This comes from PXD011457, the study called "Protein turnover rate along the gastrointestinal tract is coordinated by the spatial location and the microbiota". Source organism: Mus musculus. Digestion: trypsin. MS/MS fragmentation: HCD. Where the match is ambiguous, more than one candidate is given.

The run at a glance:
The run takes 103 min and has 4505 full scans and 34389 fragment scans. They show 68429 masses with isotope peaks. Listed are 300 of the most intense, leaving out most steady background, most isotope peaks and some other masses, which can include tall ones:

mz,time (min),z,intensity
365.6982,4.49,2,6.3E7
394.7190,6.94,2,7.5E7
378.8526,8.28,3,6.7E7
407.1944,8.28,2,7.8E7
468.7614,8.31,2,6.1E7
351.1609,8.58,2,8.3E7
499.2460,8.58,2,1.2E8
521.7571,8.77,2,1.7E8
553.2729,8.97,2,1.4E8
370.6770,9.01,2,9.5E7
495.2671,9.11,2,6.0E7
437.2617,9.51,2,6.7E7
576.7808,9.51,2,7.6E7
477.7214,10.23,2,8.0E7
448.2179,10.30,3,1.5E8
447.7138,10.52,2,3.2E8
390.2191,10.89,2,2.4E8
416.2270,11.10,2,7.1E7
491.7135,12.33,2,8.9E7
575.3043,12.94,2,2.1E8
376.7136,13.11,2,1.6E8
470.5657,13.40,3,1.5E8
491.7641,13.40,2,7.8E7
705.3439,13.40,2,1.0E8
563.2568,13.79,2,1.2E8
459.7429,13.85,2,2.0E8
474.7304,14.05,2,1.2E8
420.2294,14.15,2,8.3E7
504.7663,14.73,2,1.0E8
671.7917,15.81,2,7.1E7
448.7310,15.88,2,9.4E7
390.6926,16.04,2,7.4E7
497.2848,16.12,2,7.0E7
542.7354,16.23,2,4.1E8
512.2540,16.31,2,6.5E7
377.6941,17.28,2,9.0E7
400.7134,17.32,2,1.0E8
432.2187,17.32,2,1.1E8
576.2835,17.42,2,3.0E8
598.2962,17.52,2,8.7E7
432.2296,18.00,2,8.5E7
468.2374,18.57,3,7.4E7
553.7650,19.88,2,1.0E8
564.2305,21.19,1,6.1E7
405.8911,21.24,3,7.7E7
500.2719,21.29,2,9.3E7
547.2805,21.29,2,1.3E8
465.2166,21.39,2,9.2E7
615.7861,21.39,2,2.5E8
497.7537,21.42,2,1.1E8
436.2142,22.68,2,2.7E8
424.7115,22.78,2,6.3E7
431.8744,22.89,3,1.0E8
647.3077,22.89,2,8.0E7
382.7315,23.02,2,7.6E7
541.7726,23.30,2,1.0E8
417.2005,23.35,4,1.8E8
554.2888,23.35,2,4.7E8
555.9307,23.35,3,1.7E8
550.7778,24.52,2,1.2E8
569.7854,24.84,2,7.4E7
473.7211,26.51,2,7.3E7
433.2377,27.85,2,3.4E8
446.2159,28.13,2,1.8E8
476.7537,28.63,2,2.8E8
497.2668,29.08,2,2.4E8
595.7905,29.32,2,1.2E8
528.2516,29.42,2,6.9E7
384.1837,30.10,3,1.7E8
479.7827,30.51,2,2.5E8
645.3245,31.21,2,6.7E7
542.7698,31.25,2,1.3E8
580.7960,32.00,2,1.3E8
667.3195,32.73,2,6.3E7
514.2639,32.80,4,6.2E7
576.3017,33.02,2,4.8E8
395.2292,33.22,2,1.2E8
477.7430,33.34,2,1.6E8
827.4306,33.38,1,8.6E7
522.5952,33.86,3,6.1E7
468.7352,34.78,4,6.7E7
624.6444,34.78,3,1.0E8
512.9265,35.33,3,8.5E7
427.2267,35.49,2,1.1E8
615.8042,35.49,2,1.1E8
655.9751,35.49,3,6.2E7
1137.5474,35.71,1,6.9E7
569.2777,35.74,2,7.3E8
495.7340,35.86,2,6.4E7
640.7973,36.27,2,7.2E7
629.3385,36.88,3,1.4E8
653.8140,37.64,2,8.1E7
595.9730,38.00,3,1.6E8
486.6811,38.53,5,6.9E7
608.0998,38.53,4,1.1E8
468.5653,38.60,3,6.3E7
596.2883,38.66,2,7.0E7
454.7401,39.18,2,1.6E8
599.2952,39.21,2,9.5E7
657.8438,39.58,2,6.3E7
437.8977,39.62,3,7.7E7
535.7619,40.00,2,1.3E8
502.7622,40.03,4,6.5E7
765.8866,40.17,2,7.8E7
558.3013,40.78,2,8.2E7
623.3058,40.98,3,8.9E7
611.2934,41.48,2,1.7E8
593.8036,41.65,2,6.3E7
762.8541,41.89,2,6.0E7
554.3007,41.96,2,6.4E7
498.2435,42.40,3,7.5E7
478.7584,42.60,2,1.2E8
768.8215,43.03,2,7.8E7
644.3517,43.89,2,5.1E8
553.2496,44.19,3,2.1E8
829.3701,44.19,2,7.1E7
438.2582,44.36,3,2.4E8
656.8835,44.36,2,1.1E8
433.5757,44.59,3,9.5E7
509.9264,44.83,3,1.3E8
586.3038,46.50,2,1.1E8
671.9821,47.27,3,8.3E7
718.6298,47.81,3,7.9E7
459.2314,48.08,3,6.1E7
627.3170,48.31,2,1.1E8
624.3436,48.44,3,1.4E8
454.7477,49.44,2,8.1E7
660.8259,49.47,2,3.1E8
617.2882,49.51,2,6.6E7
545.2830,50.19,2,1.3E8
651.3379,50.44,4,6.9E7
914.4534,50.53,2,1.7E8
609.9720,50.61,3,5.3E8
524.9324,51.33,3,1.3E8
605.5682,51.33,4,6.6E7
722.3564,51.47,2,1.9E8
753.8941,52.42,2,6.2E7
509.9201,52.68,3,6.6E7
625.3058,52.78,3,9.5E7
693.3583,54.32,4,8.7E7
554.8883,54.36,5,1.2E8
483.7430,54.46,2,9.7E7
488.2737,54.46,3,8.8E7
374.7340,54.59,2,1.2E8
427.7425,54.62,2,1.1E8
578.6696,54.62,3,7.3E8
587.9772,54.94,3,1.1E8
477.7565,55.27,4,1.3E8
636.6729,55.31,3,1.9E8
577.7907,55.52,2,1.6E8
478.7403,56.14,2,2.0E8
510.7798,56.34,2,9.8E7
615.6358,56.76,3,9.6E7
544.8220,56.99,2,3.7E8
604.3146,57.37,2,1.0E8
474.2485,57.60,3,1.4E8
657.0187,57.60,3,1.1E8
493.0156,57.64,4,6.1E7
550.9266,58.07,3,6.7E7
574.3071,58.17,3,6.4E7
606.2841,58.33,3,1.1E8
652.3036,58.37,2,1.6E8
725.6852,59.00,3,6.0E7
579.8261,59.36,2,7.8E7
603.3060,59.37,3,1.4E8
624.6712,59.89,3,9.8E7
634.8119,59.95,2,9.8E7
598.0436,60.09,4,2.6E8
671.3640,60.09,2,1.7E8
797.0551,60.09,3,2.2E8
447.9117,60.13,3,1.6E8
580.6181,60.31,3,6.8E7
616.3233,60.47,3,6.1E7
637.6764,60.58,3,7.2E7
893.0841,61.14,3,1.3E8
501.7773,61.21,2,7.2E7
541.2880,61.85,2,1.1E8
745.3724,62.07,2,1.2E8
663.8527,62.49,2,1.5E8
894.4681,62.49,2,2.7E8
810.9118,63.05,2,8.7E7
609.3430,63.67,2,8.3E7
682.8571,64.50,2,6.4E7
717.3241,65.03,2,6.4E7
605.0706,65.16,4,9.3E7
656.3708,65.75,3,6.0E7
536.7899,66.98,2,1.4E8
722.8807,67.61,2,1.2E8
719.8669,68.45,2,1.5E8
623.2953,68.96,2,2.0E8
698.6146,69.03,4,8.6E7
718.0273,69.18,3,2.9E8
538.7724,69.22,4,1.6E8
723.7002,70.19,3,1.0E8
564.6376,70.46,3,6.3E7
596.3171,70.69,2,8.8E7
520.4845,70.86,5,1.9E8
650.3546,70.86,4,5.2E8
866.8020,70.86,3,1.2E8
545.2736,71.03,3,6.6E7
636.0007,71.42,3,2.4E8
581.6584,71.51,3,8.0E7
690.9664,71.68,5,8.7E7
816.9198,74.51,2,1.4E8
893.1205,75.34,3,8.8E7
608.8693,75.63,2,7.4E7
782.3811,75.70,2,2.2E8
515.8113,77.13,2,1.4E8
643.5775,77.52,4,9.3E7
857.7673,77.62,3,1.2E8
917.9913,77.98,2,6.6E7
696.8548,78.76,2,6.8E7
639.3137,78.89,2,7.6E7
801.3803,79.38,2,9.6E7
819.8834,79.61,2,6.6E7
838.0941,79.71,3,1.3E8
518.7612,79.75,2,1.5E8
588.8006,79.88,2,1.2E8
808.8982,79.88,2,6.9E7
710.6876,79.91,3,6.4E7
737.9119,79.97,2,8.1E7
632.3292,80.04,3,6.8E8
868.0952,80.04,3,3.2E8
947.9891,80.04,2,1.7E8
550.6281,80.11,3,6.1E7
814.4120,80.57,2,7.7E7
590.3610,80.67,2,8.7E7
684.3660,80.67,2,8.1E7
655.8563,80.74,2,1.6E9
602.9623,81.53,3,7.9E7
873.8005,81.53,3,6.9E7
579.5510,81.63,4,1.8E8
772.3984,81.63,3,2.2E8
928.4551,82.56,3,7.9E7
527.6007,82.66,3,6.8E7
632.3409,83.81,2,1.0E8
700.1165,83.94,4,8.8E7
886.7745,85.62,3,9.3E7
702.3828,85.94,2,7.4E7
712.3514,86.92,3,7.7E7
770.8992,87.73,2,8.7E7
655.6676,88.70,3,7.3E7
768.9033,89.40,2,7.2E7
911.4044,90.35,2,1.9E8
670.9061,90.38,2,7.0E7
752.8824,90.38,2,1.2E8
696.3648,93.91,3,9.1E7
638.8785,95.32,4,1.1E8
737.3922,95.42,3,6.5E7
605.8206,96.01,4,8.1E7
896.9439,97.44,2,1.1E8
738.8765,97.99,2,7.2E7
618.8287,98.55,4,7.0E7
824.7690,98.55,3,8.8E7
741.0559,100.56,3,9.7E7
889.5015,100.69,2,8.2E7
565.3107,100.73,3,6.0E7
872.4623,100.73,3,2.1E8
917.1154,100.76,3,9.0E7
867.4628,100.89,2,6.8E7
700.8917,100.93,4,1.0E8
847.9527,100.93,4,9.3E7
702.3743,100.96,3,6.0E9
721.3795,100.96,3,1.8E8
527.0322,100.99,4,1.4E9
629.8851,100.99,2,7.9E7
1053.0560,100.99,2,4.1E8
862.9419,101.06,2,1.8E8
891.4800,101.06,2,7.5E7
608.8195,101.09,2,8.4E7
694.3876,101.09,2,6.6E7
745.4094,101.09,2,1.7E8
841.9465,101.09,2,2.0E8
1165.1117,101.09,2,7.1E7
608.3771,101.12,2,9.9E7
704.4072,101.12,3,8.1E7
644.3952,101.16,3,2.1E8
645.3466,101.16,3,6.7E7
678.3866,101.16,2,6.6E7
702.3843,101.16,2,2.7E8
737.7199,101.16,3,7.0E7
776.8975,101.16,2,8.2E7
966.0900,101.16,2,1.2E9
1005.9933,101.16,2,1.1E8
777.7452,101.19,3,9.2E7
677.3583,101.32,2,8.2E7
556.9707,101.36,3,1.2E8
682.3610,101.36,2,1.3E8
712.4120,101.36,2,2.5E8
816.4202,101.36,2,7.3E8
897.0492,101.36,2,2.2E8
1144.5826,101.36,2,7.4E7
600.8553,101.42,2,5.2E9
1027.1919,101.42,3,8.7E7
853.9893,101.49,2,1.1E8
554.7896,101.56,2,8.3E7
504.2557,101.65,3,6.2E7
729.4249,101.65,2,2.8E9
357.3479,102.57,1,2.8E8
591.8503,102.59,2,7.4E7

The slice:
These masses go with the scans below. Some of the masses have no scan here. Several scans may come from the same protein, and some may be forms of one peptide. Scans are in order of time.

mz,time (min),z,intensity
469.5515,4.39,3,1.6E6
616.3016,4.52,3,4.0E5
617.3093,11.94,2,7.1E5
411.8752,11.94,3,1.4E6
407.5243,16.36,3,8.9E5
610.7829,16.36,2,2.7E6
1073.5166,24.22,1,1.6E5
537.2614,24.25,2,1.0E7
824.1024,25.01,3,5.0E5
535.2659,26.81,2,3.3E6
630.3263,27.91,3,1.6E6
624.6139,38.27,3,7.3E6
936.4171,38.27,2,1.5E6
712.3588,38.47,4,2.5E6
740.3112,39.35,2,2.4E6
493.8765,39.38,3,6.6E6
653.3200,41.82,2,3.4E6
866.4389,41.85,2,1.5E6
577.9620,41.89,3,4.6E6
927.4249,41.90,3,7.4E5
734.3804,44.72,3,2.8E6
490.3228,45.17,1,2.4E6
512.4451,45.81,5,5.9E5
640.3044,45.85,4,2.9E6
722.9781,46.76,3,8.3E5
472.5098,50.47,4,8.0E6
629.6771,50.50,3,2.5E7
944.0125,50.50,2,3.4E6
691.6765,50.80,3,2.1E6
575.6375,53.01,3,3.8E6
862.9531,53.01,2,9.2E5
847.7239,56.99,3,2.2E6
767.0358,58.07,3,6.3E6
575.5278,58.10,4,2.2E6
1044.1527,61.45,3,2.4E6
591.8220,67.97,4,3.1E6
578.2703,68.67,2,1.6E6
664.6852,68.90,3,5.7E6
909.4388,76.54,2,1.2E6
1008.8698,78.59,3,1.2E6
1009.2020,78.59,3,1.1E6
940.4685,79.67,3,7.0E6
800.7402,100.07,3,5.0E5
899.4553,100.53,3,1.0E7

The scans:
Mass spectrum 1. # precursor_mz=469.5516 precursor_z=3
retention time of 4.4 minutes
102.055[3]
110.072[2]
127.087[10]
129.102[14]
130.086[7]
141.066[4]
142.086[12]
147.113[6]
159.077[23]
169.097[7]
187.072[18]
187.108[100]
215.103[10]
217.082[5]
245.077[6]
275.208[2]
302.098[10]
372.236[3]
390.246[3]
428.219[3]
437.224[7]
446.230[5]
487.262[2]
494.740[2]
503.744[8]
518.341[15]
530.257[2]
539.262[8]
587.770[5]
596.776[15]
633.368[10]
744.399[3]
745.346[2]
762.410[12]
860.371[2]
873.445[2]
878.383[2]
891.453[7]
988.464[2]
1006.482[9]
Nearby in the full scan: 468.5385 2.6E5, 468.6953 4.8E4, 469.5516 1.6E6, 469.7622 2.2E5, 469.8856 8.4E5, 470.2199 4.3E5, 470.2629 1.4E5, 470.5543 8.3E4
Identified fragments: 147.113 y1 +K; 275.208 y2 +K; 518.341 y4 +SR; 633.368 y5 +D; 762.410 y6 +E; 891.453 y7 +E; 446.230 y7++; 1006.482 y8 +D; 503.744 y8++; 539.262 y9++ +A; 596.776 y10++ +D; 215.103 b2 +DV; 129.102 y1-H2O; 130.086 y1-NH3; 744.399 y6-H2O; 873.445 y7-H2O; 437.224 y7-H2O++; 988.464 y8-H2O; 494.740 y8-H2O++; 530.257 y9-H2O++; 587.770 y10-H2O++; 187.108 a2; 159.077 int. DA-CO; 187.072 int. DA; 217.082 int. DE-CO; 245.077 int. DE; 302.098 int. DAD; 372.236 int. SRK; 487.262 int. DSRK; 102.055 imm E
Peptide: DVDADEEDSRKK
Estimated probability: 0.99
Could also be: -
From: Eukaryotic translation initiation factor 2 subunit 2 (Eif2s2, Q99L45)

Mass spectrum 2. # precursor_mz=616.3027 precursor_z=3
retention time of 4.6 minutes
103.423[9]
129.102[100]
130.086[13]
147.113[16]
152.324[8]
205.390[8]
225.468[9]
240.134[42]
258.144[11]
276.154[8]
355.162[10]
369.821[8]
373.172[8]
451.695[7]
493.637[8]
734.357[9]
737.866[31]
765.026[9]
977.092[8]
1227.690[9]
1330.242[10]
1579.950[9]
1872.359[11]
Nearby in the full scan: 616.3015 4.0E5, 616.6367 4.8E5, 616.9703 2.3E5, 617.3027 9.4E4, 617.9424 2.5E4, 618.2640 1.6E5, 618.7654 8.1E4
Identified fragments: 147.113 y1 +K; 737.866 y14++; 258.144 b2 +KE; 373.172 b3 +D; 129.102 y1-H2O; 130.086 y1-NH3; 276.154 y5-NH3++; 240.134 b2-H2O; 355.162 b3-H2O
Peptide: KEDSSSGLM[+15.9949]NTLLNGHK
Estimated probability: 0.60
Could also be: none of these - 0.40
From: SWI/SNF-related matrix-associated actin-dependent regulator of chromatin subfamily E member 1-related (Hmg20b, Q9Z104), if the peptide is right

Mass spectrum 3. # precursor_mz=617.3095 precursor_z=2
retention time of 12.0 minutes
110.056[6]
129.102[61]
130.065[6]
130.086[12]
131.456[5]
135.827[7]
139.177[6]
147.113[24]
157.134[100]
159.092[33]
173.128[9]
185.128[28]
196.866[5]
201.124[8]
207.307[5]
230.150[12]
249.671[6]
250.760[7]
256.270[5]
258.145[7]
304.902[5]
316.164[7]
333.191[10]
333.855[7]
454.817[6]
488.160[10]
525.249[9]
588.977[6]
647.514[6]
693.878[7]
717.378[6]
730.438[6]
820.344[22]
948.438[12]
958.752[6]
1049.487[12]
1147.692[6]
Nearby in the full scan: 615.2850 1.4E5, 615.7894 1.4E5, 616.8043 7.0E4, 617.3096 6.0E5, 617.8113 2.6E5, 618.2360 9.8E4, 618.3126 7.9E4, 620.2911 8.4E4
Identified fragments: 147.113 y1 +K; 333.191 y2 +W; 820.344 y6; 948.438 y7 +K; 1049.487 y8 +T; 525.249 y8++; 185.128 b2 +AI; 129.102 y1-H2O; 130.086 y1-NH3; 316.164 y2-NH3; 157.134 a2; 230.150 int. TK; 488.160 int. DENE; 159.092 imm W
Peptide: AITKDENEWK
Estimated probability: 0.99
Could also be: -
From: Protein CDV3 (Cdv3, Q4VAA2)

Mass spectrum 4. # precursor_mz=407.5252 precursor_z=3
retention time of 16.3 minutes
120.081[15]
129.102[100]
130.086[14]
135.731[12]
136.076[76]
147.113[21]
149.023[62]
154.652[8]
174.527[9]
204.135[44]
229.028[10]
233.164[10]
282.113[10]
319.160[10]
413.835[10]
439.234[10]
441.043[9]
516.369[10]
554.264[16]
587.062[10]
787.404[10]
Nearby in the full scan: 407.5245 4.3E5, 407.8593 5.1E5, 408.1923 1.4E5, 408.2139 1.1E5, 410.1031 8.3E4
Identified fragments: 147.113 y1 +K; 204.135 y2 +G; 319.160 y3 +D; 439.234 b3 +KFY; 554.264 b4 +D; 129.102 y1-H2O; 130.086 y1-NH3; 120.081 imm F; 136.076 imm Y
Peptide: KFYDANYDGK
Estimated probability: 0.99
Could also be: -
From: Microtubule-associated protein RP/EB family member 2 (Mapre2, Q8R001)

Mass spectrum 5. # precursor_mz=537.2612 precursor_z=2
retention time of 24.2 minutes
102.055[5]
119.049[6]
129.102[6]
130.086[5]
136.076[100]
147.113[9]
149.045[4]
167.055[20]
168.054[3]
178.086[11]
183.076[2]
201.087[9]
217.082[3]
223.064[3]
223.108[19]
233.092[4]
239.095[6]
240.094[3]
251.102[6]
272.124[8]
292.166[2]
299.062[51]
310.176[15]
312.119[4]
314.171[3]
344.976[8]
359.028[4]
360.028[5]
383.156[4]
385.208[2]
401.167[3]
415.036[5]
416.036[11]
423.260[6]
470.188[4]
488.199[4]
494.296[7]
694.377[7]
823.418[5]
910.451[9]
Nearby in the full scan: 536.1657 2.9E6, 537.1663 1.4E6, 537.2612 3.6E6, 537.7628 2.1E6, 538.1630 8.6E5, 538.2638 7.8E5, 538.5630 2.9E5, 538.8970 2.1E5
Identified fragments: 147.113 y1 +K; 310.176 y2 +Y; 423.260 y3 +L; 494.296 y4 +A; 694.377 y6 +AE; 823.418 y7 +E; 910.451 y8 +S; 251.102 b2 +YS; 129.102 y1-H2O; 130.086 y1-NH3; 292.166 y2-H2O; 233.092 b2-H2O; 223.108 a2; 183.076 int. EA-H2O; 201.087 int. EA; 217.082 int. SE; 272.124 int. AEA; 314.171 int. EAL; 385.208 int. AEAL; 401.167 int. EAEA; 102.055 imm E; 136.076 imm Y
Peptide: YSEAEALYK
Estimated probability: 0.99
Could also be: -
From: Kinesin light chain 4 (Klc4, Q9DBS5)

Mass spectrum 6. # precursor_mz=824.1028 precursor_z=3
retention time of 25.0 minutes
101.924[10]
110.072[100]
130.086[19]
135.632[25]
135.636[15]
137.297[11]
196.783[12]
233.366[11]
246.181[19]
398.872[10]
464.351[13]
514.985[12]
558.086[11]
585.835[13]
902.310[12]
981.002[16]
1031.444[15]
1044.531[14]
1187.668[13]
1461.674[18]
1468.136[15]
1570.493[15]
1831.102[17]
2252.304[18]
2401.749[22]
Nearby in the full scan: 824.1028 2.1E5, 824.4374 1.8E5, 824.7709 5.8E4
Identified fragments: no assignments
Peptide: unidentified

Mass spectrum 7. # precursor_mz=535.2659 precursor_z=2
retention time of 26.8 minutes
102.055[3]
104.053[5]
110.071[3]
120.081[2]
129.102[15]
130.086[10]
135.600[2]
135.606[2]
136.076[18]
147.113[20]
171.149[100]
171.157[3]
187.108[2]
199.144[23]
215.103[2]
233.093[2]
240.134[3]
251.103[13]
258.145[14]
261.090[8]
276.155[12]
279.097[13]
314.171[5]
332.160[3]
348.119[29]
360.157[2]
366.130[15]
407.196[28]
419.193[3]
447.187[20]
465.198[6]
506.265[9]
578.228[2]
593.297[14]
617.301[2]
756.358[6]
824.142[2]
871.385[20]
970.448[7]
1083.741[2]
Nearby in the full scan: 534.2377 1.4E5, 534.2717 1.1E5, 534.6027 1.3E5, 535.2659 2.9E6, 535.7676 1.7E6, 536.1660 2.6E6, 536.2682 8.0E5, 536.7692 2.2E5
Identified fragments: 147.113 y1 +K; 276.155 y2 +E; 407.196 y3 +M; 506.265 y4 +V; 593.297 y5 +S; 756.358 y6 +Y; 871.385 y7 +D; 970.448 y8 +V; 199.144 b2 +VV; 314.171 b3 +D; 129.102 y1-H2O; 130.086 y1-NH3; 258.145 y2-H2O; 171.149 a2; 187.108 int. SV; 215.103 int. VD; 233.093 int. YS-H2O; 251.103 int. YS; 261.090 int. ME; 279.097 int. DY; 348.119 int. DYS-H2O; 360.157 int. VME; 366.130 int. DYS; 465.198 int. VDYS; 102.055 imm E; 104.053 imm M; 136.076 imm Y
Peptide: VVDYSVMEK
Estimated probability: 0.99
Could also be: -
From: Baculoviral IAP repeat-containing protein 1a (Naip1, Q9QWK5)

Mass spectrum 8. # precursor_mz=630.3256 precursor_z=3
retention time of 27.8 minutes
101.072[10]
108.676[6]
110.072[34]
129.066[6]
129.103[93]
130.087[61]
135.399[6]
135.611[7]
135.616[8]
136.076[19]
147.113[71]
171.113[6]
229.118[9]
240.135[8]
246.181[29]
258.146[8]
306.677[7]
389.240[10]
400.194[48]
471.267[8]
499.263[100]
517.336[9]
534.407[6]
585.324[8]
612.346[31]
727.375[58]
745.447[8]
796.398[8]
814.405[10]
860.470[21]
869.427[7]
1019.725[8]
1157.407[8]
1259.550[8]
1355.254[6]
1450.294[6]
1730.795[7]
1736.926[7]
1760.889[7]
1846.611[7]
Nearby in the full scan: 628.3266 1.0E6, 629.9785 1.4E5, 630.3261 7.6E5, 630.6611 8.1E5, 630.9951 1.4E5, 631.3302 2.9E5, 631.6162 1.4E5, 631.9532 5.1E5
Identified fragments: 147.113 y1 +K; 389.240 y3 +LE; 517.336 y4 +K; 745.447 y6 +DI; 860.470 y7 +D; 400.194 b4; 499.263 b5 +V; 612.346 b6 +L; 306.677 b6++; 727.375 b7 +D; 814.405 b8 +S; 1259.550 b12; 129.103 y1-H2O; 130.087 y1-NH3; 258.146 y2-H2O; 796.398 b8-H2O; 471.267 a5; 229.118 int. EV; 101.072 imm Q
Peptide: RGGEVLDSSQDDIKLEK
Estimated probability: 0.99
Could also be: -
From: ATP-dependent clpX-like chaperone, mitochondrial (Clpx, Q9JHS4)

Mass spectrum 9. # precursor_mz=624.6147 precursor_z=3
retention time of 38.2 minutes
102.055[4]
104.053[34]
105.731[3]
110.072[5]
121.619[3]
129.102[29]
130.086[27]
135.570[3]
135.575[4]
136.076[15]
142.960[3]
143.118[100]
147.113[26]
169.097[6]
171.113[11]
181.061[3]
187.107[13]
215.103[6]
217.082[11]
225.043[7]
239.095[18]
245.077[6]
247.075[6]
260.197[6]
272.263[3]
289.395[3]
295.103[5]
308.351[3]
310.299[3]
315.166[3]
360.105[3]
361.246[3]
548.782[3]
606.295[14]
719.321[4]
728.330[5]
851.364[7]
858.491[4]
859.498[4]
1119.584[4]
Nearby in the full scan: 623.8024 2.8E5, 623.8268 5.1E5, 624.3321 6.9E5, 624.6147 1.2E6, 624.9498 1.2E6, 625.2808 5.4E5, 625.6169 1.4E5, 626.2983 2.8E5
Identified fragments: 147.113 y1 +K; 260.197 y2 +L; 361.246 y3 +T; 548.782 y9++; 606.295 y10++ +D; 728.330 y12++ +ED; 851.364 y14++ +MD; 171.113 b2 +GI; 129.102 y1-H2O; 130.086 y1-NH3; 719.321 y12-H2O++; 143.118 a2; 217.082 int. DE-CO; 245.077 int. DE; 247.075 int. MD; 360.105 int. DED; 102.055 imm E; 104.053 imm M; 136.076 imm Y
Peptide: GIMDEDDAC[+57.0215]GRQYTLK
Estimated probability: 0.90
Could also be: -
From: Junction plakoglobin (Jup, Q02257)

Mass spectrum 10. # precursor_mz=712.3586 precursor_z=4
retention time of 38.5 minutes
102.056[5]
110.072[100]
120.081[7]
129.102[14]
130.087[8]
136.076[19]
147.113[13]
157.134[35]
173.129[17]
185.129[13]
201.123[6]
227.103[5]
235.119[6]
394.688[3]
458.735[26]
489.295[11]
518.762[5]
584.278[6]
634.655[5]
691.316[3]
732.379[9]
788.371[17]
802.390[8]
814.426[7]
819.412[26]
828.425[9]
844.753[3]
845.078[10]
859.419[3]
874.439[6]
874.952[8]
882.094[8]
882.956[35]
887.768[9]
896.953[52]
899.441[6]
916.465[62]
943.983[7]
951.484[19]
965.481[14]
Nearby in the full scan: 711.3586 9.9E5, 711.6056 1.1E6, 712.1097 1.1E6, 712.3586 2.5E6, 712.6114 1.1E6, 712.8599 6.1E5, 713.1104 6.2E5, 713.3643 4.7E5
Identified fragments: 147.113 y1 +K; 489.295 y3 +RW; 732.379 y5 +QD; 819.412 y6 +S; 916.465 y7 +P; 458.735 y7++; 844.753 y20+++; 887.768 y21+++ +E; 185.129 b2 +AL; 828.425 b14++; 896.953 b15++ +H; 965.481 b16++ +H; 129.102 y1-H2O; 130.087 y1-NH3; 802.390 y6-NH3; 899.441 y7-NH3; 157.134 a2; 235.119 int. HP; 584.278 int. PSQDR; 102.056 imm E; 110.072 imm H; 120.081 imm F
Peptide: ALEEELEERPRFGVHHPSQDRWK selected as M+1
Estimated probability: 0.90
Could also be: -
From: Epidermal growth factor receptor kinase substrate 8-like protein 3 (Eps8l3, Q91WL0)

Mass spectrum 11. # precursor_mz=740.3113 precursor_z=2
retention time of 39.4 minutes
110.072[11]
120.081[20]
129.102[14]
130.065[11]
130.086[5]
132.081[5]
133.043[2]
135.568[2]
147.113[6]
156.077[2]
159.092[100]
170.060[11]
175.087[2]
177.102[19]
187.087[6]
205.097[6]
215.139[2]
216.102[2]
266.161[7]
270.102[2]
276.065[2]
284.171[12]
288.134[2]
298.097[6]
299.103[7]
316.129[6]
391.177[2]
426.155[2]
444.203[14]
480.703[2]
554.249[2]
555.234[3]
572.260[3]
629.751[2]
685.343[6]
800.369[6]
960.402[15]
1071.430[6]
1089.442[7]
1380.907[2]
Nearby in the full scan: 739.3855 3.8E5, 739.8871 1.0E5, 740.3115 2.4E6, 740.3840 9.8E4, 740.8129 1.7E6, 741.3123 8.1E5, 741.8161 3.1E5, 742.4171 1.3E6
Identified fragments: 147.113 y1 +K; 284.171 y2 +H; 444.203 y3 +C[+57.0215]; 572.260 y4 +Q; 685.343 y5 +I; 800.369 y6 +D; 960.402 y7 +C[+57.0215]; 480.703 y7++; 1089.442 y8 +E; 205.097 b2 +GF; 391.177 b3 +W; 129.102 y1-H2O; 130.086 y1-NH3; 266.161 y2-H2O; 554.249 y4-H2O; 555.234 y4-NH3; 1071.430 y8-H2O; 629.751 y9-NH3++; 187.087 b2-H2O; 177.102 a2; 270.102 int. C[+57.0215]H-CO; 276.065 int. C[+57.0215]D; 288.134 int. WE-CO; 298.097 int. C[+57.0215]H; 316.129 int. WE; 426.155 int. QC[+57.0215]H; 110.072 imm H; 120.081 imm F; 133.043 imm C(cam); 159.092 imm W
Peptide: GFWEC[+57.0215]DIQC[+57.0215]HK
Estimated probability: 0.99
Could also be: -
From: Cytochrome P450 3A13 (Cyp3a13, Q64464)

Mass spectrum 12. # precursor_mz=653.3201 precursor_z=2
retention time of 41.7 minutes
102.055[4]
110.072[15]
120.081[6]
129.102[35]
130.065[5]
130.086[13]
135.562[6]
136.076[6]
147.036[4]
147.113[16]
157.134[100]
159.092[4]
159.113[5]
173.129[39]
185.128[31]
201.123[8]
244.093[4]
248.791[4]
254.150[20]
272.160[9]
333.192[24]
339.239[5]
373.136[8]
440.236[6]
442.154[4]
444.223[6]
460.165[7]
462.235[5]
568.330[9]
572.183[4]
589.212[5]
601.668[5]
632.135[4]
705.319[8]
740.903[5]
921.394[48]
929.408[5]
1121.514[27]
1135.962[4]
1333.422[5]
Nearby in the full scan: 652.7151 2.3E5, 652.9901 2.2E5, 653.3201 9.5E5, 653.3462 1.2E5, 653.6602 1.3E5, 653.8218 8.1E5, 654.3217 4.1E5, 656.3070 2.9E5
Identified fragments: 147.113 y1 +K; 333.192 y2 +W; 462.235 y3 +E; 705.319 y5 +NE; 921.394 y7 +SE; 1121.514 y9 +SI; 185.128 b2 +AI; 272.160 b3 +S; 129.102 y1-H2O; 130.086 y1-NH3; 444.223 y3-H2O; 254.150 b3-H2O; 157.134 a2; 173.129 int. IS-CO; 201.123 int. IS; 244.093 int. EN; 373.136 int. ENE; 460.165 int. SENE; 102.055 imm E; 159.092 imm W
Peptide: AISISENEEWK
Estimated probability: 0.99
Could also be: -
From: Cytochrome P450 3A13 (Cyp3a13, Q64464)

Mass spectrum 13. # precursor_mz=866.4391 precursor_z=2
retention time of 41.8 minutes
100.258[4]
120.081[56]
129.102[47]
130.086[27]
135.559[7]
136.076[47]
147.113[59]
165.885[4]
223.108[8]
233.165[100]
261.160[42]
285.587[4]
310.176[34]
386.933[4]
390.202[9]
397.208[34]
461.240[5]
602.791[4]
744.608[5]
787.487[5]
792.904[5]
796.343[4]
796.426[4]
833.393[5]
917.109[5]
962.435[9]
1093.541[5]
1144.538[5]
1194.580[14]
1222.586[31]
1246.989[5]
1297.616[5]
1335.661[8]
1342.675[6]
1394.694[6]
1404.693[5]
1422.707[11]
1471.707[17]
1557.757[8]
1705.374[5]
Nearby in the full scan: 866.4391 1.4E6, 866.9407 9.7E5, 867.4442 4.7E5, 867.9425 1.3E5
Identified fragments: 147.113 y1 +K; 310.176 y2 +Y; 397.208 y3 +S; 1342.675 y11; 1471.707 y12 +E; 792.904 y13++ +I; 261.160 b2 +FI; 390.202 b3 +E; 461.240 b4 +A; 1093.541 b9; 1222.586 b10 +E; 1335.661 b11 +L; 1422.707 b12 +S; 129.102 y1-H2O; 130.086 y1-NH3; 602.791 b10-H2O++; 1404.693 b12-H2O; 233.165 a2; 120.081 imm F; 136.076 imm Y
Peptide: FIEAAQRYNELSYK
Estimated probability: 0.99
Could also be: -
From: COP9 signalosome complex subunit 4 (Cops4, O88544)

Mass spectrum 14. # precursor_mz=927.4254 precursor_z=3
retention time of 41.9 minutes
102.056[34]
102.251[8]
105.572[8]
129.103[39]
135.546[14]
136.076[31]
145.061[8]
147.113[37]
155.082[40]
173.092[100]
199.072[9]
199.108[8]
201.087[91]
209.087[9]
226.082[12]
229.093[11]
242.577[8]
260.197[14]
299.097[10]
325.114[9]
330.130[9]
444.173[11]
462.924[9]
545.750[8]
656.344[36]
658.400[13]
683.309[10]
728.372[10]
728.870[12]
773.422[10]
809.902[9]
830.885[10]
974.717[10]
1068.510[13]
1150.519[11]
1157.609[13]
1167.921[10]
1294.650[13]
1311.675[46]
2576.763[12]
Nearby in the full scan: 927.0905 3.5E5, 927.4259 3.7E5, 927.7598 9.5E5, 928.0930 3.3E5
Identified fragments: 147.113 y1 +K; 260.197 y2 +L; 658.400 y6; 773.422 y7 +D; 1157.609 y10 +PTW; 1311.675 y12 +PG; 656.344 y12++; 728.372 y14++ +GS; 809.902 y15++ +Y; 201.087 b2 +AE; 330.130 b3 +E; 444.173 b4 +N; 129.103 y1-H2O; 1294.650 y12-NH3; 173.092 a2; 145.061 int. SG; 155.082 int. PG; 199.108 int. PT; 229.093 int. NN; 102.056 imm E; 136.076 imm Y; 728.870 y14++ iso1
Peptide: AEENNSGVESSGYGSPGPTWDRGANLK selected as M+1
Estimated probability: 0.90
Could also be: -
From: ATP-dependent RNA helicase A (Dhx9, O70133)

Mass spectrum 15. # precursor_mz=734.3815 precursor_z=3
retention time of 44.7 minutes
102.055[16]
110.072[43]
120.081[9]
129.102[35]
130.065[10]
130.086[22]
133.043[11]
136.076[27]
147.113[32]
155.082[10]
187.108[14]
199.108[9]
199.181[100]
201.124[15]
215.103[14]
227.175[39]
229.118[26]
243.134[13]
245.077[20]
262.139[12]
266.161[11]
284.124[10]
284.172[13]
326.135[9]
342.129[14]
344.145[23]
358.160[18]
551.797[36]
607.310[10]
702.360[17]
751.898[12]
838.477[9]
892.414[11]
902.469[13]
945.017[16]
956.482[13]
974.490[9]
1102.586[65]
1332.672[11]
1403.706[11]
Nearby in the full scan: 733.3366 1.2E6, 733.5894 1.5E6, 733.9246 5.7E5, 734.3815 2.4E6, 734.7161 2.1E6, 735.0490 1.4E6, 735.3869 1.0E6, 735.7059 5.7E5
Identified fragments: 147.113 y1 +K; 262.139 y2 +D; 1102.586 y10; 551.797 y10++; 1332.672 y12 +TE; 1403.706 y13 +A; 702.360 y13++; 751.898 y14++ +V; 227.175 b2 +LL; 129.102 y1-H2O; 130.086 y1-NH3; 607.310 y11-H2O++; 199.181 a2; 187.108 int. DV-CO; 199.108 int. PT; 201.124 int. VE-CO; 215.103 int. DV; 229.118 int. VE; 243.134 int. LE; 245.077 int. ED; 326.135 int. EDV-H2O; 344.145 int. EDV; 358.160 int. LED; 102.055 imm E
Peptide: LLEDVEVATEPTGSRTIQDK
Estimated probability: 0.90
Could also be: -
From: Immunoglobulin-binding protein 1 (Igbp1, Q61249)

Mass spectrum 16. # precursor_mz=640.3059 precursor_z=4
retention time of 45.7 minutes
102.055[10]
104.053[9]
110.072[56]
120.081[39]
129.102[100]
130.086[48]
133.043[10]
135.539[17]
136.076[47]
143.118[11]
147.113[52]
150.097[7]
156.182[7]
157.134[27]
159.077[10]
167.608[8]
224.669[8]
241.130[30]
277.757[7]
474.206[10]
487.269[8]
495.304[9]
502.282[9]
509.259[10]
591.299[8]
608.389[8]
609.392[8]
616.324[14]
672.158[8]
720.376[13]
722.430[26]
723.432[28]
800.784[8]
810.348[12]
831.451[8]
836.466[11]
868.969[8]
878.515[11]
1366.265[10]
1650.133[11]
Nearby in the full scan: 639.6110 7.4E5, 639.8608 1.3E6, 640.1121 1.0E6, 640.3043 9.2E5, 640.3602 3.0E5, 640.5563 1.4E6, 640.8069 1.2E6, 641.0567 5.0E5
Identified fragments: 147.113 y1 +K; 810.348 y7; 474.206 y8++ +H; 502.282 b4; 616.324 b5 +N; 831.451 b7 +SK; 509.259 b9++ +GE; 129.102 y1-H2O; 130.086 y1-NH3; 241.130 b2-NH3; 102.055 imm E; 104.053 imm M; 110.072 imm H; 120.081 imm F; 133.043 imm C(cam); 136.076 imm Y
Peptide: TRLMNSKGEYQGVFHC[+57.0215]AMETAK
Estimated probability: 0.90
Could also be: -
From: Mitochondrial dicarboxylate carrier (Slc25a10, Q9QZD8)

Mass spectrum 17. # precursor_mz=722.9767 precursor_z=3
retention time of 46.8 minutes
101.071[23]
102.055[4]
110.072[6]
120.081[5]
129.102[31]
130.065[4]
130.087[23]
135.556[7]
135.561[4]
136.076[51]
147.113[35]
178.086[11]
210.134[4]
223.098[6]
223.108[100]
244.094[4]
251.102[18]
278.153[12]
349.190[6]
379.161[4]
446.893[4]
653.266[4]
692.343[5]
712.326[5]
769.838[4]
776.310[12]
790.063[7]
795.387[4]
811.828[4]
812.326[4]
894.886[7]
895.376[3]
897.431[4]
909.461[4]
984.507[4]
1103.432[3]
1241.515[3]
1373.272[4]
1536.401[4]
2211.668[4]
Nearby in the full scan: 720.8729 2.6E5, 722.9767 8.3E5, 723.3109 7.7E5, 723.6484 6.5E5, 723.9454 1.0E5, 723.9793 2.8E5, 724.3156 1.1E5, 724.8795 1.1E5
Identified fragments: 147.113 y1 +K; 278.153 y2 +M; 349.190 y3 +A; 712.326 y11++; 769.838 y12++ +D; 894.886 y14++ +SY; 251.102 b2 +SY; 379.161 b3 +Q; 129.102 y1-H2O; 130.087 y1-NH3; 223.108 a2; 244.094 int. NE; 101.071 imm Q; 102.055 imm E; 110.072 imm H; 120.081 imm F; 136.076 imm Y
Peptide: SYQSYDFFRHDNEEAMK
Estimated probability: 0.90
Could also be: -
From: 6-phosphofructo-2-kinase/fructose-2,6-bisphosphatase 2 (Pfkfb2, P70265)

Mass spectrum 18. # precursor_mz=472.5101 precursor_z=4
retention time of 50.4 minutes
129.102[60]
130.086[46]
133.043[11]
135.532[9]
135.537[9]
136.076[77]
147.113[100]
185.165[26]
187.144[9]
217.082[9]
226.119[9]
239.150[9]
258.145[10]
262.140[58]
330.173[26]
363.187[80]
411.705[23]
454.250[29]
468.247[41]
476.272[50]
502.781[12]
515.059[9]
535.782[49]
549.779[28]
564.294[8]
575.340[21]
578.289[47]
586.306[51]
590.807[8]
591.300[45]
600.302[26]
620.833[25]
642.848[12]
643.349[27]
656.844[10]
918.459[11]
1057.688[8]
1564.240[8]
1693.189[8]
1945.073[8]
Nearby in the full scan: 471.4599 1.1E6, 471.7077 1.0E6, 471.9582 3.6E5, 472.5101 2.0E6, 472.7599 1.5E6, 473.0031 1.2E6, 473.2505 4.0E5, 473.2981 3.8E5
Identified fragments: 147.113 y1 +K; 262.140 y2 +D; 363.187 y3 +T; 476.272 y4 +I; 575.340 y5 +V; 330.173 b5++; 411.705 b6++ +Y; 468.247 b7++ +L; 549.779 b8++ +Y; 600.302 b9++ +T; 656.844 b10++ +L; 129.102 y1-H2O; 130.086 y1-NH3; 239.150 b2-NH3; 918.459 b7-NH3; 591.300 b9-H2O++; 217.082 int. TD; 133.043 imm C(cam); 136.076 imm Y
Peptide: VRC[+57.0215]SRYLYTLVITDK
Estimated probability: 0.99
Could also be: -
From: Large ribosomal subunit protein eL38 (Rpl38, Q9JJI8)

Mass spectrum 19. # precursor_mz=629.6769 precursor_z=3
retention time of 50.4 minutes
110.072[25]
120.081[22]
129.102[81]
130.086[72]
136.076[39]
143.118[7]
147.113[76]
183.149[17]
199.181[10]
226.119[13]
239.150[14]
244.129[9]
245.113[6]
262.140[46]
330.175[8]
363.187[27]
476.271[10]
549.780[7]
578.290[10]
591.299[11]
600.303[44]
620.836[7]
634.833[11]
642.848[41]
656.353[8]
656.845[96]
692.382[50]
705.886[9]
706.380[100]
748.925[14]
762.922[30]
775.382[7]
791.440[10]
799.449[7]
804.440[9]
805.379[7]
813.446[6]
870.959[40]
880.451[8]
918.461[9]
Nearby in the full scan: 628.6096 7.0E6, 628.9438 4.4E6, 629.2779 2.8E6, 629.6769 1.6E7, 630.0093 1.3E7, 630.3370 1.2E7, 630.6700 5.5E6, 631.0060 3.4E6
The same neutral mass as scan 18, in a different charge state and at about the same time. The peaks in common include scan 18's b5++, b8++, b9++, b10++, y1, y2, y3 and y4.
Identified fragments: 147.113 y1 +K; 262.140 y2 +D; 363.187 y3 +T; 476.271 y4 +I; 330.175 b5++; 549.780 b8++ +YLY; 600.303 b9++ +T; 656.845 b10++ +L; 706.380 b11++ +V; 762.922 b12++ +I; 813.446 b13++ +T; 870.959 b14++ +D; 129.102 y1-H2O; 130.086 y1-NH3; 244.129 y2-H2O; 245.113 y2-NH3; 239.150 b2-NH3; 120.081 b2-NH3++; 805.379 b6-NH3; 918.461 b7-NH3; 591.299 b9-H2O++; 804.440 b13-H2O++; 136.076 imm Y
Peptide: VRC[+57.0215]SRYLYTLVITDK
Estimated probability: 0.99
Could also be: -
From: Large ribosomal subunit protein eL38 (Rpl38, Q9JJI8)

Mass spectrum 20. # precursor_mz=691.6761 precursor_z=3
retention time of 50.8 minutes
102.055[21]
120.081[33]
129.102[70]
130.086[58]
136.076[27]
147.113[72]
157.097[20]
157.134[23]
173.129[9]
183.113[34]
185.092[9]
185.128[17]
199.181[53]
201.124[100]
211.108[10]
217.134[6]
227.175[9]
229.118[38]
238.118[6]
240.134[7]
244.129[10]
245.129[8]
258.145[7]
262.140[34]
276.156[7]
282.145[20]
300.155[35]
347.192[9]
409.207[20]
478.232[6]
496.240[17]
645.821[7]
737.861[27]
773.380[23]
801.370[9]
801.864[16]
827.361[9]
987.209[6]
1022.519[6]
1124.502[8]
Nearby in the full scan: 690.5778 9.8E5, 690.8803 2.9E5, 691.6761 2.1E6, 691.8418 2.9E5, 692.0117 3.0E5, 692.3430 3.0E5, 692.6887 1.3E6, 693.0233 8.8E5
Identified fragments: 147.113 y1 +K; 262.140 y2 +D; 409.207 y3 +F; 496.240 y4 +S; 645.821 y11++; 737.861 y13++ +PS; 773.380 y14++ +A; 229.118 b2 +EV; 300.155 b3 +A; 129.102 y1-H2O; 130.086 y1-NH3; 244.129 y2-H2O; 478.232 y4-H2O; 211.108 b2-H2O; 282.145 b3-H2O; 102.055 a1; 201.124 a2; 157.097 int. PS-CO; 157.134 int. AL-CO; 185.092 int. PS; 185.128 int. AL; 120.081 imm F
Peptide: EVALDAPSPDRTPEVSFDK
Estimated probability: 0.99
Could also be: -
From: Complex I intermediate-associated protein 30, mitochondrial (Ndufaf1, Q9CWX2)

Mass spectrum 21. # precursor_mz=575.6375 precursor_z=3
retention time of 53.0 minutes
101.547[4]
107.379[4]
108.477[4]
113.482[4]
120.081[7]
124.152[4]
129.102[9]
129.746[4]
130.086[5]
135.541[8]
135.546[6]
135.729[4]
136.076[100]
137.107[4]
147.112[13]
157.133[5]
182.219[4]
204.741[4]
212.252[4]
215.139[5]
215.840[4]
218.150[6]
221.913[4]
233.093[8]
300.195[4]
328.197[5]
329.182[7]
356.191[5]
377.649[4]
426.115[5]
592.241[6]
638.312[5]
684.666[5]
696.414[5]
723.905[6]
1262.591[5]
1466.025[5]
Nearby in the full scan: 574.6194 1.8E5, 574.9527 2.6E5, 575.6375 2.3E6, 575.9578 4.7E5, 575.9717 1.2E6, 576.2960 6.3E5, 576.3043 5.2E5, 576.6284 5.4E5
Identified fragments: 147.112 y1 +K; 218.150 y2 +A; 638.312 y5 +YEQ; 723.905 y12++; 129.102 y1-H2O; 130.086 y1-NH3; 328.197 y3-H2O; 329.182 y3-NH3; 356.191 int. INQ; 136.076 imm Y
Peptide: YDAIRINQLYEQAK
Estimated probability: 0.90
Could also be: -
From: Fermitin family homolog 2 (Fermt2, Q8CIB5)

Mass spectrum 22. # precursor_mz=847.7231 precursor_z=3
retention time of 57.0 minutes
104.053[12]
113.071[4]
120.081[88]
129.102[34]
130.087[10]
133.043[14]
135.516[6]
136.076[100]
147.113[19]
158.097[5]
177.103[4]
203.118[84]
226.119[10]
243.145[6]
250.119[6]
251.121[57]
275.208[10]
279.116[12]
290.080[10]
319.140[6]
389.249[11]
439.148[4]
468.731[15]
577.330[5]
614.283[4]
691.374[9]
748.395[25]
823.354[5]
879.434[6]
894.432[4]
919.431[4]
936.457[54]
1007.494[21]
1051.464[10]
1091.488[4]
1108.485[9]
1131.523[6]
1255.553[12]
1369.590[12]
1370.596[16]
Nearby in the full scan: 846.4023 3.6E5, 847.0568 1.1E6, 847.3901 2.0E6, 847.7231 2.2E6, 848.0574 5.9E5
Identified fragments: 147.113 y1 +K; 275.208 y2 +K; 389.249 y3 +N; 577.330 y5 +ST; 691.374 y6 +N; 748.395 y7 +G; 879.434 y8 +M; 936.457 y9 +G; 468.731 y9++; 1007.494 y10 +A; 279.116 b2 +FM; 439.148 b3 +C[+57.0215]; 823.354 b6 +EVR; 1051.464 b8 +VE; 1108.485 b9 +G; 1255.553 b10 +F; 1369.590 b11 +N; 129.102 y1-H2O; 130.087 y1-NH3; 919.431 y9-NH3; 251.121 a2; 243.145 int. NK; 290.080 int. C[+57.0215]E; 319.140 int. GFN; 104.053 imm M; 120.081 imm F; 133.043 imm C(cam); 136.076 imm Y; 1370.596 b11 iso1
Peptide: FMC[+57.0215]EVRVEGFNYAGMGNSTNKK selected as M+2
Estimated probability: 0.85
Could also be: FMC[+57.0215]EVRVEGFN[+0.9840]YAGMGNSTNKK selected as M+1 - 0.15
From: ATP-dependent RNA helicase A (Dhx9, O70133)

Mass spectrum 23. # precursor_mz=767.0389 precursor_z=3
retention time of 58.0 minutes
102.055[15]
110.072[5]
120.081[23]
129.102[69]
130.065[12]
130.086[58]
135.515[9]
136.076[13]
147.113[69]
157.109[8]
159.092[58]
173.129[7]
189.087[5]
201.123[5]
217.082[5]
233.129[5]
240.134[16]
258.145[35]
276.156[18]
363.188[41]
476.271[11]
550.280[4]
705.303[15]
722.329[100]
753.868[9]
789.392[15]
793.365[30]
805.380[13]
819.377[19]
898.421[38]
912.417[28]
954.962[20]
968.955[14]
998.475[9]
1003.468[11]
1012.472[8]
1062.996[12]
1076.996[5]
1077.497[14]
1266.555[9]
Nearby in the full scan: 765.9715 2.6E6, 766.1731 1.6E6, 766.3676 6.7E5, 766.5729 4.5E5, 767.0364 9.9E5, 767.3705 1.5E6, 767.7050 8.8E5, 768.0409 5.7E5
Identified fragments: 147.113 y1 +K; 276.156 y2 +E; 363.188 y3 +S; 476.271 y4 +L; 753.868 y12++; 789.392 y13++ +A; 550.280 b4; 722.329 b6 +GD; 793.365 b7 +A; 1266.555 b11; 819.377 b14++ +RSQ; 912.417 b15++ +W; 968.955 b16++ +L; 1012.472 b17++ +S; 1076.996 b18++ +E; 129.102 y1-H2O; 130.086 y1-NH3; 258.145 y2-H2O; 1062.996 y18-H2O++; 705.303 b6-NH3; 1003.468 b17-H2O++; 173.129 int. LS-CO; 189.087 int. SE-CO; 201.123 int. LS; 217.082 int. SE; 102.055 imm E; 120.081 imm F; 136.076 imm Y; 159.092 imm W
Peptide: RYVMGDAPNFDRSQWLSEK
Estimated probability: 0.99
Could also be: -
From: Glutathione S-transferase Mu 3 (Gstm3, P19639)

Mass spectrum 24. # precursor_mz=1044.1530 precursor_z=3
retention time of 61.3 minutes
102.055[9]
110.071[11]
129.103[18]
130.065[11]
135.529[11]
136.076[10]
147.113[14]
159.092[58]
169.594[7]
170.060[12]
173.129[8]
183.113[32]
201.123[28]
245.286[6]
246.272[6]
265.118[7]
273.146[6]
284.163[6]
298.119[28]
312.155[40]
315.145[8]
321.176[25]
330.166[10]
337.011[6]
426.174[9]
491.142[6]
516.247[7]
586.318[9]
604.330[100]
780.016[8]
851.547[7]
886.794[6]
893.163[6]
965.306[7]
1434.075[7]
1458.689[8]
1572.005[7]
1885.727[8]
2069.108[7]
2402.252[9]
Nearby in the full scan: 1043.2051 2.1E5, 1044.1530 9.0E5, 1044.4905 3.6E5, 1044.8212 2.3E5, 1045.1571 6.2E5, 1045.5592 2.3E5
Identified fragments: 147.113 y1 +K; 321.176 y3 +SS; 604.330 y6 +PSV; 1458.689 y14; 201.123 b2 +VT; 330.166 b3 +E; 516.247 b4 +W; 129.103 y1-H2O; 586.318 y6-H2O; 183.113 b2-H2O; 312.155 b3-H2O; 173.129 a2; 265.118 int. TY; 315.145 int. WQ; 102.055 imm E; 110.071 imm H; 136.076 imm Y; 159.092 imm W
Peptide: VTEWQQTYTYDSGIHSGVNTC[+57.0215]VPSVSSK
Estimated probability: 0.90
Could also be: -
From: Junction plakoglobin (Jup, Q02257)

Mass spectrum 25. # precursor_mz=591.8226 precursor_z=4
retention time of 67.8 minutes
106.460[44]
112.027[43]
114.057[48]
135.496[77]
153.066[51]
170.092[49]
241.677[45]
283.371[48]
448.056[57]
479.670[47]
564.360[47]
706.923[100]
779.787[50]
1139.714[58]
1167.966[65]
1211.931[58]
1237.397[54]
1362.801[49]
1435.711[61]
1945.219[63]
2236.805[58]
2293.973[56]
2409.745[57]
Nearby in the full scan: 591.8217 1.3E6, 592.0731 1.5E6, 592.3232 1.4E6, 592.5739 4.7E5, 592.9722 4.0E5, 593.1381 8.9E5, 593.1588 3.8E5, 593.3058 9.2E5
Identified fragments: no assignments
Peptide: none found

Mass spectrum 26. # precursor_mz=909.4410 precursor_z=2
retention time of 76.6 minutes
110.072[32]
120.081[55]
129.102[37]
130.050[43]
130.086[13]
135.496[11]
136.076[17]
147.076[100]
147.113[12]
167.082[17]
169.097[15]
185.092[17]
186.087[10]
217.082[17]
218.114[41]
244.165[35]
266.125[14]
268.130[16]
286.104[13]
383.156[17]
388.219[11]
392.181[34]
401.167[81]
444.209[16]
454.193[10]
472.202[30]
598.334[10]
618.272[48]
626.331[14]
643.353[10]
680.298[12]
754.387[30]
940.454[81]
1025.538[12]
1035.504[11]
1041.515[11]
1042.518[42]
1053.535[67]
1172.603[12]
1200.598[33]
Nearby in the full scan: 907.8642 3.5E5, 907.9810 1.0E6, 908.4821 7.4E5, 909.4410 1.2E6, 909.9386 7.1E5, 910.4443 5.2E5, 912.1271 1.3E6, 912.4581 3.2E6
Identified fragments: 147.076 y1 +Q; 218.114 y2 +A; 618.272 y6; 626.331 b5; 754.387 b6 +Q; 940.454 b8 +GE; 1053.535 b9 +L; 1200.598 b10 +F; 130.050 y1-NH3; 598.334 a5; 1025.538 a9; 1172.603 a10; 167.082 int. PS-H2O; 185.092 int. PS; 186.087 int. QG; 217.082 int. TD; 266.125 int. HQ; 401.167 int. PSTD; 472.202 int. PSTDA; 110.072 imm H; 120.081 imm F
Peptide: FLLDHQGELFPSTDAQ
Estimated probability: 0.90
Could also be: -
From: Rho GTPase-activating protein 1 (Arhgap1, Q5FWK3)

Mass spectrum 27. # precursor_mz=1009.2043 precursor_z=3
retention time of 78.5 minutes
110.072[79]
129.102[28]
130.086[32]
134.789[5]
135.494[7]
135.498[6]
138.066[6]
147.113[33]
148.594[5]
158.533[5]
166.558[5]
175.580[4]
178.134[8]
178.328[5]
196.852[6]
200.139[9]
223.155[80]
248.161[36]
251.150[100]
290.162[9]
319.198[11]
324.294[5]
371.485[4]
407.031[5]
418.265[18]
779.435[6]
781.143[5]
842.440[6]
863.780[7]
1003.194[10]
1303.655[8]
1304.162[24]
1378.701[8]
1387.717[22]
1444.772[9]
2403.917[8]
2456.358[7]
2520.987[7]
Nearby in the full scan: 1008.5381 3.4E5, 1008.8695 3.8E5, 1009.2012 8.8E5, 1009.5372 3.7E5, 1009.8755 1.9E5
Identified fragments: 147.113 y1 +K; 248.161 y2 +T; 319.198 y3 +A; 418.265 y4 +V; 1387.717 y24++; 251.150 b2 +HL; 1304.162 b22++; 129.102 y1-H2O; 130.086 y1-NH3; 1378.701 y24-H2O++; 223.155 a2; 1003.194 parent-NH3+++; 110.072 imm H
Peptide: HLTSNSPRLVQNC[+57.0215]LWTLRN[+0.9840]LSDVATK selected as M+1
Estimated probability: 0.20
Could also be: HLTSNSPRLVQN[+0.9840]C[+57.0215]LWTLRNLSDVATK selected as M+1 - 0.15; HLTSN[+0.9840]SPRLVQNC[+57.0215]LWTLRNLSDVATK selected as M+1 - 0.10; HLTSNSPRLVQNC[+57.0215]LWTLRNLSDVATK selected as M+2 - 0.10; none of these - 0.45
From: Junction plakoglobin (Jup, Q02257), if the peptide is right

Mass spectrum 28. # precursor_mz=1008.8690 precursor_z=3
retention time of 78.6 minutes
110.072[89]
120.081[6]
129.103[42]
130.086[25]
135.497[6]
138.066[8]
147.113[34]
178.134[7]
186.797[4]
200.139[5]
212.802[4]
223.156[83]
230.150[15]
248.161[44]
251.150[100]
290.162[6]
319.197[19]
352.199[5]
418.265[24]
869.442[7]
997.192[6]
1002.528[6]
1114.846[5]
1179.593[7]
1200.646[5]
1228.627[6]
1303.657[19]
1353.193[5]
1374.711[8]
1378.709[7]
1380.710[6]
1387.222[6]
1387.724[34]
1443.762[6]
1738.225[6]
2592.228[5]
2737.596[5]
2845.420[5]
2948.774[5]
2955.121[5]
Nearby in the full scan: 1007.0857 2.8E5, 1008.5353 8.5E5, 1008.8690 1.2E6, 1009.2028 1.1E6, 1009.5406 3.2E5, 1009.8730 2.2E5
Identified fragments: 147.113 y1 +K; 248.161 y2 +T; 319.197 y3 +A; 418.265 y4 +V; 1387.222 y24++; 1443.762 y25++ +L; 251.150 b2 +HL; 352.199 b3 +T; 1303.657 b22++; 1353.193 b23++ +V; 129.103 y1-H2O; 130.086 y1-NH3; 230.150 y2-H2O; 1200.646 y11-NH3; 1378.709 y24-NH3++; 223.156 a2; 1002.528 parent-H2O+++; 110.072 imm H; 1387.724 y24++ iso1
Peptide: HLTSNSPRLVQNC[+57.0215]LWTLRNLSDVATK selected as M+1
Estimated probability: 0.90
Could also be: -
From: Junction plakoglobin (Jup, Q02257)

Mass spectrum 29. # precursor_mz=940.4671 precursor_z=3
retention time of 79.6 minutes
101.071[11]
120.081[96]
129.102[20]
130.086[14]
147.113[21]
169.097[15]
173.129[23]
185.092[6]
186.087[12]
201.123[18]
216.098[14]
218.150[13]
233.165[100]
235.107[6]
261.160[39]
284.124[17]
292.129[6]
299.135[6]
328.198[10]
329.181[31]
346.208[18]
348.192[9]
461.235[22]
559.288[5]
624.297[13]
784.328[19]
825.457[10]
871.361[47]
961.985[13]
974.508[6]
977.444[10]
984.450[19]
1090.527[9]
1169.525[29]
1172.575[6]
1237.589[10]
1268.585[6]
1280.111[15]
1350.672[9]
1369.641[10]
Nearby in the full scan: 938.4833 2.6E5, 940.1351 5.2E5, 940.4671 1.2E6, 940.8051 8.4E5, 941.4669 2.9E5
Identified fragments: 147.113 y1 +K; 218.150 y2 +A; 346.208 y3 +Q; 461.235 y4 +D; 624.297 y5 +Y; 784.328 y6 +C[+57.0215]; 871.361 y7 +S; 984.450 y8 +L; 1169.525 y10 +GQ; 1268.585 y11 +V; 1369.641 y12 +T; 261.160 b2 +LF; 348.192 b3 +S; 1237.589 b13; 1350.672 b14 +L; 129.102 y1-H2O; 130.086 y1-NH3; 201.123 y2-NH3; 328.198 y3-H2O; 329.181 y3-NH3; 559.288 b6-H2O; 233.165 a2; 186.087 int. GQ; 216.098 int. SGA; 235.107 int. FS; 292.129 int. FSG; 101.071 imm Q; 120.081 imm F
Peptide: LFSGATMASSRGALVTVGQLSC[+57.0215]YDQAK selected as M+1
Estimated probability: 0.99
Could also be: -
From: Mitochondrial dicarboxylate carrier (Slc25a10, Q9QZD8)

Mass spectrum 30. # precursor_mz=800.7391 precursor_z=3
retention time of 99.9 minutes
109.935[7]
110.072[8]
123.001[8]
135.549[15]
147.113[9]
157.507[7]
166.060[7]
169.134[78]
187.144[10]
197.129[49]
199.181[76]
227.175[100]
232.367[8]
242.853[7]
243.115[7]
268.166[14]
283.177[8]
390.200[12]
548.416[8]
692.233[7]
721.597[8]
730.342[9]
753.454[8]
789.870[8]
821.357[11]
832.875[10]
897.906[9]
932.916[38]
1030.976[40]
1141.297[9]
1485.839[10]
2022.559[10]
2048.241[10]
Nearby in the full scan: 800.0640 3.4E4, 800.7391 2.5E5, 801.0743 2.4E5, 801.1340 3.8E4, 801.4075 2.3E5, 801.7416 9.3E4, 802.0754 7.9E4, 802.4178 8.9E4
Identified fragments: 147.113 y1 +K; 390.200 y3 +NE; 821.357 y6 +RC[+57.0215]D; 832.875 y13++; 932.916 y15++ +AE; 1030.976 y17++ +PV; 227.175 b2 +LL; 730.342 y11-NH3++; 199.181 a2; 169.134 int. PV-CO; 197.129 int. PV; 268.166 int. PVA
Peptide: LLIPVAEGMNEIWLRC[+57.0215]DNEK
Estimated probability: 0.90
Could also be: -
From: Fermitin family homolog 2 (Fermt2, Q8CIB5)

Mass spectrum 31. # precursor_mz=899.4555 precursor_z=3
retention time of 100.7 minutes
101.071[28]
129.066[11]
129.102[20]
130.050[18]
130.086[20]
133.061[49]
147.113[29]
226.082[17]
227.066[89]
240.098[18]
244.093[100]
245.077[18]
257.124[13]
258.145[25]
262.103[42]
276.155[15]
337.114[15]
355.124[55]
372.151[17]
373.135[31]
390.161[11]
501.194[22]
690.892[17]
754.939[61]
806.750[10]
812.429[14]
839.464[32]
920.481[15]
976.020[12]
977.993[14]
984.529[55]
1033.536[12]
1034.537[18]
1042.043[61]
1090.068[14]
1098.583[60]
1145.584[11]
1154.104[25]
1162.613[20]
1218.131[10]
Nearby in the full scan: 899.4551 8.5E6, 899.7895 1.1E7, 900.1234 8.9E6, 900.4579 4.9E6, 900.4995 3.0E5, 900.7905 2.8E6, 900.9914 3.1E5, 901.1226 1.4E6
Identified fragments: 147.113 y1 +K; 276.155 y2 +E; 839.464 y7; 754.939 y12++; 984.529 y16++; 1042.043 y17++ +D; 1098.583 y18++ +L; 1162.613 y19++ +Q; 130.050 b1 +[+42.0106]-S; 245.077 b2 +D; 373.135 b3 +Q; 501.194 b4 +Q; 129.102 y1-H2O; 130.086 y1-NH3; 258.145 y2-H2O; 976.020 y16-NH3++; 1033.536 y17-NH3++; 1090.068 y18-NH3++; 1154.104 y19-NH3++; 1218.131 y20-NH3++; 227.066 b2-H2O; 355.124 b3-H2O; 244.093 int. DQ; 257.124 int. QQ; 372.151 int. DQQ; 101.071 imm Q
Peptide: [+42.0106]-SDQQLDC[+57.0215]ALDLMRRLPPQQIEK
Estimated probability: 0.99
Could also be: -
From: Isoform 2 of F-actin-capping protein subunit beta (Capzb, P47757-2) (or a close relative)

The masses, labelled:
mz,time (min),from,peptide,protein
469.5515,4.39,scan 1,DVDADEEDSRKK,Eif2s2
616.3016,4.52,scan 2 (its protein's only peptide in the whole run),KEDSSSGLM[+15.9949]NTLLNGHK (uncertain),"Hmg20b, if the peptide is right (rests on one peptide)"
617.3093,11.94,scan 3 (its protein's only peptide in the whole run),AITKDENEWK,Cdv3 (rests on one peptide)
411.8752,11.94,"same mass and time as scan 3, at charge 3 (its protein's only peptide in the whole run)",AITKDENEWK,Cdv3 (rests on one peptide)
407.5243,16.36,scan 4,KFYDANYDGK,Mapre2
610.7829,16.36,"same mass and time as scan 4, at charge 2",KFYDANYDGK,Mapre2
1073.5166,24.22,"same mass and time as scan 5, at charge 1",YSEAEALYK,Klc4
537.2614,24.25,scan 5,YSEAEALYK,Klc4
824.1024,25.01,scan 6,unknown,-
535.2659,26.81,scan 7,VVDYSVMEK,Naip1
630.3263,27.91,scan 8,RGGEVLDSSQDDIKLEK,Clpx
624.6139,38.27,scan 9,GIMDEDDAC[+57.0215]GRQYTLK,Jup
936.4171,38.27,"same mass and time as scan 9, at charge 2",GIMDEDDAC[+57.0215]GRQYTLK,Jup
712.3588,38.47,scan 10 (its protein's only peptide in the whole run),ALEEELEERPRFGVHHPSQDRWK selected as M+1,Eps8l3 (rests on one peptide)
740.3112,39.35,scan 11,GFWEC[+57.0215]DIQC[+57.0215]HK,Cyp3a13
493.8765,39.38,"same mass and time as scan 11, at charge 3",GFWEC[+57.0215]DIQC[+57.0215]HK,Cyp3a13
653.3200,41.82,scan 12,AISISENEEWK,Cyp3a13
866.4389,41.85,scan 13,FIEAAQRYNELSYK,Cops4
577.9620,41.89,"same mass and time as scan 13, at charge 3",FIEAAQRYNELSYK,Cops4
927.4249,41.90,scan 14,AEENNSGVESSGYGSPGPTWDRGANLK selected as M+1,Dhx9
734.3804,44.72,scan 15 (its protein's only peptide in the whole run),LLEDVEVATEPTGSRTIQDK,Igbp1 (rests on one peptide)
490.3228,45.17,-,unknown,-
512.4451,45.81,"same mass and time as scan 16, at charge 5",TRLMNSKGEYQGVFHC[+57.0215]AMETAK,Slc25a10
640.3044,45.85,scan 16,TRLMNSKGEYQGVFHC[+57.0215]AMETAK,Slc25a10
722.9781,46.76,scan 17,SYQSYDFFRHDNEEAMK,Pfkfb2
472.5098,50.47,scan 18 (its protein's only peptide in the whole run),VRC[+57.0215]SRYLYTLVITDK,Rpl38 (rests on one peptide)
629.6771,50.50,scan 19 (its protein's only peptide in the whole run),VRC[+57.0215]SRYLYTLVITDK,Rpl38 (rests on one peptide)
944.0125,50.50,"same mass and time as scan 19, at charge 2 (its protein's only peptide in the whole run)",VRC[+57.0215]SRYLYTLVITDK,Rpl38 (rests on one peptide)
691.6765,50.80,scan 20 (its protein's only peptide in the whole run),EVALDAPSPDRTPEVSFDK,Ndufaf1 (rests on one peptide)
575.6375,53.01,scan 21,YDAIRINQLYEQAK,Fermt2
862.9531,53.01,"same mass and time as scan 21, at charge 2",YDAIRINQLYEQAK,Fermt2
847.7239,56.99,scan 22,FMC[+57.0215]EVRVEGFNYAGMGNSTNKK selected as M+2,Dhx9
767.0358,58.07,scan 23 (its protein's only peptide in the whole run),RYVMGDAPNFDRSQWLSEK,Gstm3 (rests on one peptide)
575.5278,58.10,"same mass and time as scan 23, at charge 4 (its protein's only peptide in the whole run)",RYVMGDAPNFDRSQWLSEK,Gstm3 (rests on one peptide)
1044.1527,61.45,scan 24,VTEWQQTYTYDSGIHSGVNTC[+57.0215]VPSVSSK,Jup
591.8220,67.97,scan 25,unknown,-
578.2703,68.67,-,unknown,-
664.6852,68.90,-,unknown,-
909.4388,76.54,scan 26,FLLDHQGELFPSTDAQ,Arhgap1
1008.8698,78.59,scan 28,HLTSNSPRLVQNC[+57.0215]LWTLRNLSDVATK selected as M+1,Jup
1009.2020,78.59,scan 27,HLTSNSPRLVQNC[+57.0215]LWTLRN[+0.9840]LSDVATK selected as M+1 (only a guess),"Jup, if the peptide is right"
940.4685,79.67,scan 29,LFSGATMASSRGALVTVGQLSC[+57.0215]YDQAK selected as M+1,Slc25a10
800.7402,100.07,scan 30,LLIPVAEGMNEIWLRC[+57.0215]DNEK,Fermt2
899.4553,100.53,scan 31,[+42.0106]-SDQQLDC[+57.0215]ALDLMRRLPPQQIEK,Capzb (or a close relative)

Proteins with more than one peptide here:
- Scans 9, 24 and 28: 3 peptides of Junction plakoglobin (Jup, Q02257). These scans cover residues 13-56 and 360-385 of its 745 residues. Scan 27 may belong here too.
- Scans 11 and 12: 2 peptides of Cytochrome P450 3A13 (Cyp3a13, Q64464). These scans cover residues 56-66 and 117-127 of its 503 residues.
- Scans 14 and 22: 2 peptides of ATP-dependent RNA helicase A (Dhx9, O70133). These scans cover residues 34-55 and 122-148 of its 1380 residues.
- Scans 16 and 29: 2 peptides of Mitochondrial dicarboxylate carrier (Slc25a10, Q9QZD8). These scans cover residues 159-185 and 224-245 of its 287 residues.
- Scans 21 and 30: 2 peptides of Fermitin family homolog 2 (Fermt2, Q8CIB5). These scans cover residues 286-299 and 443-462 of its 680 residues.